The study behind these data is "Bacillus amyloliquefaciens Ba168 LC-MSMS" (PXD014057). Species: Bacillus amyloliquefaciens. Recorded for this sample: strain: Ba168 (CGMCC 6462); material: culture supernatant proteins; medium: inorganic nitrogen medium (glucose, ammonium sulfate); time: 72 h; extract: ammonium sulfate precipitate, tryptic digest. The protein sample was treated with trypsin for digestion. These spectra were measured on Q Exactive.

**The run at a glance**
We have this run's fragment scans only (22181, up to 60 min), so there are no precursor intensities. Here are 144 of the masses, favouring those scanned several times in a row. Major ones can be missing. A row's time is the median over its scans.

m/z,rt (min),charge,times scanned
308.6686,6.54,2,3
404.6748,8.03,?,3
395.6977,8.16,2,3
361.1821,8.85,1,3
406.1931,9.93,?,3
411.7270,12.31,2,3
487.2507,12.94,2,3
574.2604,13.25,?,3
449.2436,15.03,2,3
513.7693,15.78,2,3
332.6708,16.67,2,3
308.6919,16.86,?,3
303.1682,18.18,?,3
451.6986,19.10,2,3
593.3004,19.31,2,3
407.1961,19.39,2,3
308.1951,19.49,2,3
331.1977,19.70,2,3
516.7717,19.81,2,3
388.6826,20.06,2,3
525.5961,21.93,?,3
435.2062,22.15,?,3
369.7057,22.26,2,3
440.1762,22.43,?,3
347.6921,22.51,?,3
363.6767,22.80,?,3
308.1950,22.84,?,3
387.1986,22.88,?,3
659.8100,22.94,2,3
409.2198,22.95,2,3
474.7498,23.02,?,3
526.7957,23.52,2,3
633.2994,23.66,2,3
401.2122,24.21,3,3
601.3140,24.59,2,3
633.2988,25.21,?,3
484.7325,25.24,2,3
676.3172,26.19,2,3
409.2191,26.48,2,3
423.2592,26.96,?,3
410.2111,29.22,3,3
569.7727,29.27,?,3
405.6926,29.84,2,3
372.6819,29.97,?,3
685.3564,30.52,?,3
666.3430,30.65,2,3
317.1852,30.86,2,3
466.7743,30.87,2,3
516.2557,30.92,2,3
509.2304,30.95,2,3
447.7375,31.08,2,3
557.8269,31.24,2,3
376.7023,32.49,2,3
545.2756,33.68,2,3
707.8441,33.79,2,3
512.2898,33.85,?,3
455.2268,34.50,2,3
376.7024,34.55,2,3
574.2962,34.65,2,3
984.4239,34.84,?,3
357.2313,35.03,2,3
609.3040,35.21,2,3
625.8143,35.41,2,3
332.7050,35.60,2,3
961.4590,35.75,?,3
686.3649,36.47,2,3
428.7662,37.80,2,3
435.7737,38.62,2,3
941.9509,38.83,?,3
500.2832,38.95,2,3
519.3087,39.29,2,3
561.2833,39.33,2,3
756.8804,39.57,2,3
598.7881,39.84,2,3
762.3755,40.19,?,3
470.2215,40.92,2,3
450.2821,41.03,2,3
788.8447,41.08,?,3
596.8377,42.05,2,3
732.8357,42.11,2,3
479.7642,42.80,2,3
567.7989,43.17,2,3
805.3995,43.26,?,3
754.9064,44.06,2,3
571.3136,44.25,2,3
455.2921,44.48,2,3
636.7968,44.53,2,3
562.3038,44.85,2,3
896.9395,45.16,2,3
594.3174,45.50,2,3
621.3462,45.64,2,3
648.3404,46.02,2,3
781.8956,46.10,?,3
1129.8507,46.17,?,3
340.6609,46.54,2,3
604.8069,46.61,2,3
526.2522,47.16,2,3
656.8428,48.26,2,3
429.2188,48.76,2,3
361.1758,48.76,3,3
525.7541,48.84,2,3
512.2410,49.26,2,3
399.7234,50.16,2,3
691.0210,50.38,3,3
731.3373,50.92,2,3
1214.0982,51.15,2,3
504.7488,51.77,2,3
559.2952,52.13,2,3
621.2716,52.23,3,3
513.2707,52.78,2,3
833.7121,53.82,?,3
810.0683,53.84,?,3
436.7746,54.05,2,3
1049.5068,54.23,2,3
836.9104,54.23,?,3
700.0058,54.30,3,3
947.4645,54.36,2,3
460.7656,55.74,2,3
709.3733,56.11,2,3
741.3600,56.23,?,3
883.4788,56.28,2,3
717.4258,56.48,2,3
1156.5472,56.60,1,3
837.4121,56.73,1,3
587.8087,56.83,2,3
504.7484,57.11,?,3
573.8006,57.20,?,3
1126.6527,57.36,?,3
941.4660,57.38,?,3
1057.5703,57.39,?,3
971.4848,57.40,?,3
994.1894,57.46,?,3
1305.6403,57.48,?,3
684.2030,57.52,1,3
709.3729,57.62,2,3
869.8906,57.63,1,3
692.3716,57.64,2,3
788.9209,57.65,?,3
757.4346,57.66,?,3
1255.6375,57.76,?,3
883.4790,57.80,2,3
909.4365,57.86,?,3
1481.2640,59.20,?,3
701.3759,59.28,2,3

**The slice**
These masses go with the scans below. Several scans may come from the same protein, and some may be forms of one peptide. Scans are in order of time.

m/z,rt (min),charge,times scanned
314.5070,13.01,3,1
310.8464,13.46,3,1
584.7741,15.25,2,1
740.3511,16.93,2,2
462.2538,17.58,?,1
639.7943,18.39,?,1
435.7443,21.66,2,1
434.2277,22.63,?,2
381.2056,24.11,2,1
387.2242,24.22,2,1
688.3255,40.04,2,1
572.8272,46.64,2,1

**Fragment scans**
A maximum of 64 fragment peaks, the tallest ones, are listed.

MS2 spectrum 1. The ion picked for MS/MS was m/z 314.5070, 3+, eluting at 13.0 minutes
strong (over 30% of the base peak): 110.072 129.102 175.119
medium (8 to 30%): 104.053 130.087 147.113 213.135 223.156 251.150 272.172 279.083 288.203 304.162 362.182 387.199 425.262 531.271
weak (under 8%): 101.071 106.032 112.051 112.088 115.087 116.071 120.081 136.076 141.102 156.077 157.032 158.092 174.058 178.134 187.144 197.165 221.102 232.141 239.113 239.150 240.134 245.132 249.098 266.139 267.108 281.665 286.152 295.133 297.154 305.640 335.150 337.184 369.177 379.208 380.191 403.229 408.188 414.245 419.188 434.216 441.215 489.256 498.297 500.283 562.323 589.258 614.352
Suggested sequence: HLEHHLR - high, 98%
Source protein: LLM class flavin-dependent oxidoreductase (PV946_16225, A0AAP3YGT2)
Labelled peaks: 110.072: imm H, 112.088: imm R-NH3, 158.092: y1-NH3+, 175.119: y1+, 213.135: y3++, 223.156: a2+, 239.113: internal EH-CO, 249.098: internal EH-H2O, 251.150: b2+, 267.108: internal EH, 281.665: y4++, 288.203: y2+, 337.184: y5-H2O++, 362.182: b3-H2O+, 380.191: b3+, 425.262: y3+, 562.323: y4+

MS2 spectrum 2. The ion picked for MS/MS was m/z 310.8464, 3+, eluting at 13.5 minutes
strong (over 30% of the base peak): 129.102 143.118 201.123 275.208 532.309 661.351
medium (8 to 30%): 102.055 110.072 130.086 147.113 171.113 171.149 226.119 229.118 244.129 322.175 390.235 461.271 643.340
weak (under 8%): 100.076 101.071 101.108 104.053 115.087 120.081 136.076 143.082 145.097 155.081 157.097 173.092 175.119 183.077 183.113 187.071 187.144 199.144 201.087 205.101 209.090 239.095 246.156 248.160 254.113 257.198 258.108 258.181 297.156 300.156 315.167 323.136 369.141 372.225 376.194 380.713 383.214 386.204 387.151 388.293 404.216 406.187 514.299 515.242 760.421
Suggested sequence: AVVEAADKK - high, 99%
Source protein: Deoxyribose-phosphate aldolase (deoC, A0AAP3YE15)
Labelled peaks: 101.108: imm K, 102.055: imm E, 115.087: internal AA-CO, 129.102: y1-H2O+, 130.086: y1-NH3+, 143.082: internal AA, 143.118: a2+, 147.113: y1+, 171.113: b2+, 171.149: internal VV-CO, 173.092: internal EA-CO, 183.077: internal EA-H2O, 187.071: internal AD, 199.144: internal VV, 201.087: internal EA, 201.123: internal VE-CO, 229.118: internal VE, 244.129: internal DK, 257.198: y2-H2O+, 258.108: internal AAD, 258.181: y2-NH3+, 275.208: y2+, 300.156: internal VEA, 315.167: internal ADK, 322.175: y6-H2O++, 372.225: y3-H2O+, 380.713: y7++, 386.204: internal AADK, 387.151: internal EAAD, 390.235: y3+, 461.271: y4+, 514.299: y5-H2O+, 532.309: y5+, 643.340: y6-H2O+, 661.351: y6+, 760.421: y7+

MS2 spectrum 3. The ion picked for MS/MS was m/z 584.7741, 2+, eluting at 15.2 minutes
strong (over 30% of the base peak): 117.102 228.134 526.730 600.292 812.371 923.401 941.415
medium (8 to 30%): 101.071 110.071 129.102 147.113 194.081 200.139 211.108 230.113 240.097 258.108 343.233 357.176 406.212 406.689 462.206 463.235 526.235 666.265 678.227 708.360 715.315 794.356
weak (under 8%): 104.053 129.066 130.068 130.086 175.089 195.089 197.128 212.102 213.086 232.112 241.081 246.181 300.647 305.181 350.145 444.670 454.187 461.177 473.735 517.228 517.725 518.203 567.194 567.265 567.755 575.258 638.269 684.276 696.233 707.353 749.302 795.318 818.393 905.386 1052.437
Suggested sequence: VQEPDHGC[Carbamidomethyl]VK - high, 99%
Source protein: Small subunit of nitrite reductase (A0A291PNC4)
Labelled peaks: 101.071: imm Q, 110.071: imm H, 129.102: y1-H2O+, 130.086: y1-NH3+, 147.113: y1+, 195.089: internal HG, 200.139: a2+, 211.108: b2-NH3+, 213.086: internal PD, 228.134: b2+, 230.113: internal QE-CO, 240.097: internal QE-H2O, 246.181: y2+, 258.108: internal QE, 300.647: y5++, 350.145: internal PDH, 357.176: b3+, 406.212: y3+, 406.689: y7++, 454.187: internal HGC[Carbamidomethyl]V, 462.206: y8-H2O++, 463.235: y4+, 526.235: y9-H2O++, 526.730: y9-NH3++, 567.194: internal PDHGC[Carbamidomethyl], 600.292: y5+, 666.265: internal PDHGC[Carbamidomethyl]V, 715.315: y6+, 794.356: y7-H2O+, 812.371: y7+, 923.401: y8-H2O+, 941.415: y8+, 1052.437: y9-NH3+

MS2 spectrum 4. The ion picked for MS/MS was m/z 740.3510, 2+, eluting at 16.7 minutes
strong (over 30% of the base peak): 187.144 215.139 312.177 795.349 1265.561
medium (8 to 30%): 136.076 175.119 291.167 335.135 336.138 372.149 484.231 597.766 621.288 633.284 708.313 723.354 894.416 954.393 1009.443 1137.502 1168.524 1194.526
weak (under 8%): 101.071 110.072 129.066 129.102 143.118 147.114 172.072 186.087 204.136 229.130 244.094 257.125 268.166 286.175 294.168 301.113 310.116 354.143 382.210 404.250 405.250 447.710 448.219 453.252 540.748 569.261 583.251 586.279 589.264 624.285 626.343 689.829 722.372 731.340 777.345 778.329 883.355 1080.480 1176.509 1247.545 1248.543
Suggested sequence: TLAGGADVSSHGDHR - high, 99%
Source protein: 3-phosphoshikimate 1-carboxyvinyltransferase (aroE, A2RH57)
Labelled peaks: 101.071: internal AG-CO, 110.072: imm H, 129.066: internal AG, 175.119: y1+, 186.087: internal AGG, 187.144: a2+, 215.139: b2+, 244.094: internal GAD, 257.125: internal AGGA, 268.166: b3-H2O+, 286.175: b3+, 294.168: y2-H2O+, 301.113: internal GGAD, 310.116: internal HGD, 312.177: y2+, 382.210: b5-H2O+, 447.710: y8++, 484.231: y4+, 540.748: y10++, 569.261: y11++, 586.279: b7+, 597.766: y12++, 621.288: y5+, 624.285: y13-H2O++, 633.284: y13++, 689.829: y14++, 708.313: y6+, 731.340: p-H2O++, 777.345: y7-H2O+, 778.329: y7-NH3+, 795.349: y7+, 894.416: y8+, 1009.443: y9+, 1080.480: y10+, 1137.502: y11+, 1168.524: b13+, 1176.509: y12-H2O+, 1194.526: y12+, 1247.545: y13-H2O+, 1248.543: y13-NH3+, 1265.561: y13+

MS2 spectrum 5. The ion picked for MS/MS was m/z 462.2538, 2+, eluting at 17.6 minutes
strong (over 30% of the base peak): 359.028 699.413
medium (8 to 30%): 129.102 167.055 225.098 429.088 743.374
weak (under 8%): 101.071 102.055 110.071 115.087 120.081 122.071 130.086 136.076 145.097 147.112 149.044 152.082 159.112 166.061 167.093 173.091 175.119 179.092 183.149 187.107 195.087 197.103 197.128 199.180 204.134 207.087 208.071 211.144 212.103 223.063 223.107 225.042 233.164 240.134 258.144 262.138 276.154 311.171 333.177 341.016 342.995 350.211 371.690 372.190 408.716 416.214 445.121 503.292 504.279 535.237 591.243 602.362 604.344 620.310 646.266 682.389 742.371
Suggested sequence: SHPNVLTR - medium, 75%
Source protein: LLM class flavin-dependent oxidoreductase (PV946_16225, A0AAP3YGT2), if the peptide is right
Labelled peaks: 110.071: imm H, 175.119: y1+, 197.103: a2+, 207.087: b2-H2O+, 225.098: b2+, 311.171: internal PNV, 350.211: y6++, 602.362: y5+, 682.389: y6-NH3+, 699.413: y6+

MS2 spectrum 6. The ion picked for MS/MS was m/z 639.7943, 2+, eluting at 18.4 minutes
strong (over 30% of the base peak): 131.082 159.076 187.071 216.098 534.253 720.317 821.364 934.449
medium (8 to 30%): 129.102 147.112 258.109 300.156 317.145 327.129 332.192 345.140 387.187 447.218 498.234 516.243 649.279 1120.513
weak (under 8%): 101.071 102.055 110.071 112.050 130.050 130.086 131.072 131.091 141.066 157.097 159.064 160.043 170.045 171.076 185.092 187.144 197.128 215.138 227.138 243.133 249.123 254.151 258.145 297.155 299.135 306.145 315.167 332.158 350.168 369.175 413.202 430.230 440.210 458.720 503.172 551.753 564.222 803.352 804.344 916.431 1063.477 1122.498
Suggested sequence: SAGELTADSDGQK - high, 99%
Source protein: DUF1049 domain-containing protein (PV946_03330, A0AAP3YBR9)
Labelled peaks: 101.071: imm Q, 102.055: imm E, 129.102: y1-H2O+, 130.086: y1-NH3+, 131.082: a2+, 141.066: b2-H2O+, 147.112: y1+, 159.076: b2+, 187.071: internal GE, 187.144: internal LT-CO, 197.128: internal LT-H2O, 215.138: internal LT, 216.098: b3+, 243.133: internal EL, 258.109: internal AGE, 258.145: y2-NH3+, 300.156: internal GEL, 315.167: y3-NH3+, 317.145: a4+, 327.129: b4-H2O+, 332.192: y3+, 345.140: b4+, 440.210: b5-H2O+, 447.218: y4+, 458.720: y9-H2O++, 516.243: y5-H2O+, 534.253: y5+, 551.753: y11-H2O++, 649.279: y6+, 720.317: y7+, 803.352: y8-H2O+, 804.344: y8-NH3+, 821.364: y8+, 916.431: y9-H2O+, 934.449: y9+, 1120.513: y11+

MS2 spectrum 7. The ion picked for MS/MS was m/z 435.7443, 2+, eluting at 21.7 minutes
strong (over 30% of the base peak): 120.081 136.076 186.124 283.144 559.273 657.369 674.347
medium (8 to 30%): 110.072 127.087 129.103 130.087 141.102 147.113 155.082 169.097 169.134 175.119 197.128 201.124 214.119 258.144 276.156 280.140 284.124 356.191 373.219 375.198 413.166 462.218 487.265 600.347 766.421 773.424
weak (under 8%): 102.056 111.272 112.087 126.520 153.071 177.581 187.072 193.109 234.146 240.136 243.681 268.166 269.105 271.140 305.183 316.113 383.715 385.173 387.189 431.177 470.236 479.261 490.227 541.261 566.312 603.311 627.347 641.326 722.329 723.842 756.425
Suggested sequence: NVGLNPTR - high, 99%
Source protein: 3-phosphoshikimate 1-carboxyvinyltransferase (aroE, A2RH57)
Labelled peaks: 112.087: imm R-NH3, 175.119: y1+, 186.124: a2+, 214.119: b2+, 271.140: b3+, 356.191: y3-NH3+, 373.219: y3+, 470.236: y4-NH3+, 487.265: y4+, 600.347: y5+, 657.369: y6+

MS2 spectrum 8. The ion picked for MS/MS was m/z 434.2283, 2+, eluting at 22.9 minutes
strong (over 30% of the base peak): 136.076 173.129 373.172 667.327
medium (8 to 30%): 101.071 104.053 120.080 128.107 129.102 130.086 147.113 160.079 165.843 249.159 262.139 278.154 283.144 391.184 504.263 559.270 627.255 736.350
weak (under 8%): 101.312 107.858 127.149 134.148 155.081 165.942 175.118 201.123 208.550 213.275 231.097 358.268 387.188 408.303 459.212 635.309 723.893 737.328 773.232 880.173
Suggested sequence: TVYIEDK - high, 99%
Source protein: Small subunit of nitrite reductase (A0A291PNC4)
Labelled peaks: 129.102: y1-H2O+, 130.086: y1-NH3+, 136.076: imm Y, 147.113: y1+, 173.129: a2+, 201.123: b2+, 262.139: y2+, 373.172: y3-H2O+, 391.184: y3+, 504.263: y4+, 667.327: y5+

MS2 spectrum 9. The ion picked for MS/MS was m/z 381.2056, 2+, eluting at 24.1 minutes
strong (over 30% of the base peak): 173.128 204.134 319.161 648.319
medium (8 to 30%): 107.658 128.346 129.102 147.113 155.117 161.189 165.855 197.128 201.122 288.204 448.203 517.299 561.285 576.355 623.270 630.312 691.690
Suggested sequence: ISLEDGK - fairly high, 95%
Source protein: Small subunit of nitrite reductase (A0A291PNC4)
Labelled peaks: 129.102: y1-H2O+, 147.113: y1+, 173.128: a2+, 201.122: b2+, 204.134: y2+, 319.161: y3+, 448.203: y4+, 561.285: y5+, 630.312: y6-H2O+, 648.319: y6+

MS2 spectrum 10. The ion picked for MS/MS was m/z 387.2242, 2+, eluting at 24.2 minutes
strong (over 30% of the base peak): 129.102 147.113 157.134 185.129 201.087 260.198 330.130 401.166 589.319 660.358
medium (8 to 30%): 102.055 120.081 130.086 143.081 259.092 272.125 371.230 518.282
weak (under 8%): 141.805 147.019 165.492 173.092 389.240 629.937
Suggested sequence: LAAEELK - high, 99%
Source protein: Deoxyribose-phosphate aldolase (deoC, A0AAP3YE15)
Labelled peaks: 102.055: imm E, 129.102: y1-H2O+, 130.086: y1-NH3+, 143.081: internal AA, 147.113: y1+, 157.134: a2+, 173.092: internal AE-CO, 185.129: b2+, 201.087: internal AE, 259.092: internal EE, 260.198: y2+, 272.125: internal AAE, 330.130: internal AEE, 371.230: y3-H2O+, 389.240: y3+, 401.166: internal AAEE, 518.282: y4+, 589.319: y5+, 660.358: y6+

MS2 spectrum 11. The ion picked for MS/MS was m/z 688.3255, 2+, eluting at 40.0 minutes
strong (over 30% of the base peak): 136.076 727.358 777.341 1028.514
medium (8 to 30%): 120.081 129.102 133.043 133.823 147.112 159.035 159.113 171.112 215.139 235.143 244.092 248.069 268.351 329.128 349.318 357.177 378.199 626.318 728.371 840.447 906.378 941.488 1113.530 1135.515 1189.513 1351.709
Suggested sequence: IGADIEPTEDGMK - fairly high, 90%
Source protein: 3-phosphoshikimate 1-carboxyvinyltransferase (aroE, A2RH57)
Labelled peaks: 129.102: y1-H2O+, 147.112: y1+, 171.112: b2+, 244.092: internal GAD, 357.177: b4+, 777.341: y7+, 906.378: y8+

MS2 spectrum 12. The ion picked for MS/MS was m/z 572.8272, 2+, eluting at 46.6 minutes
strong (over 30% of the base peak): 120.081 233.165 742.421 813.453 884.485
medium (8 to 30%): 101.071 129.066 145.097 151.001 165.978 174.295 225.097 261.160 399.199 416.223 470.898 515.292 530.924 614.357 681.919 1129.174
Suggested sequence: FLAAGAVVPGSR - high, 99%
Source protein: 3-phosphoshikimate 1-carboxyvinyltransferase (aroE, A2RH57)
Labelled peaks: 101.071: internal AG-CO, 120.081: imm F, 129.066: internal AG, 233.165: a2+, 261.160: b2+, 399.199: y4-NH3+, 416.223: y4+, 515.292: y5+, 614.357: y6+, 742.421: y8+, 813.453: y9+, 884.485: y10+

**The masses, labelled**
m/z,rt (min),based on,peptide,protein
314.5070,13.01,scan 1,HLEHHLR,LLM class flavin-dependent oxidoreductase (A0AAP3YGT2)
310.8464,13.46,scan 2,AVVEAADKK,deoC
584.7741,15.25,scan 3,VQEPDHGC[Carbamidomethyl]VK,Small subunit of nitrite reductase (A0A291PNC4)
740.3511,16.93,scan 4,TLAGGADVSSHGDHR,aroE
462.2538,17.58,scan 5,SHPNVLTR (uncertain),"LLM class flavin-dependent oxidoreductase (A0AAP3YGT2), if the peptide is right"
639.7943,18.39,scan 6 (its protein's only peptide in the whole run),SAGELTADSDGQK,DUF1049 domain-containing protein (A0AAP3YBR9) (rests on one peptide)
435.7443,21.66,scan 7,NVGLNPTR,aroE
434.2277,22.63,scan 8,TVYIEDK,Small subunit of nitrite reductase (A0A291PNC4)
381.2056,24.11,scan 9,ISLEDGK,Small subunit of nitrite reductase (A0A291PNC4)
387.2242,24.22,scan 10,LAAEELK,deoC
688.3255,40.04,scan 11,IGADIEPTEDGMK,aroE
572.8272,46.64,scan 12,FLAAGAVVPGSR,aroE

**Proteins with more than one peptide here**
- Scans 2 and 10: 2 peptides of Deoxyribose-phosphate aldolase (deoC, A0AAP3YE15). These scans cover residues 45-51 and 111-119 of its 222 residues.
- Scans 3, 8 and 9: 3 peptides of Small subunit of nitrite reductase (A0A291PNC4). These scans cover residues 24-30 and 75-91 of its 106 residues.
- Scans 4, 7, 11 and 12: 4 peptides of 3-phosphoshikimate 1-carboxyvinyltransferase (aroE, A2RH57). These scans cover residues 237-248, 253-260, 354-366 and 372-386 of its 428 residues.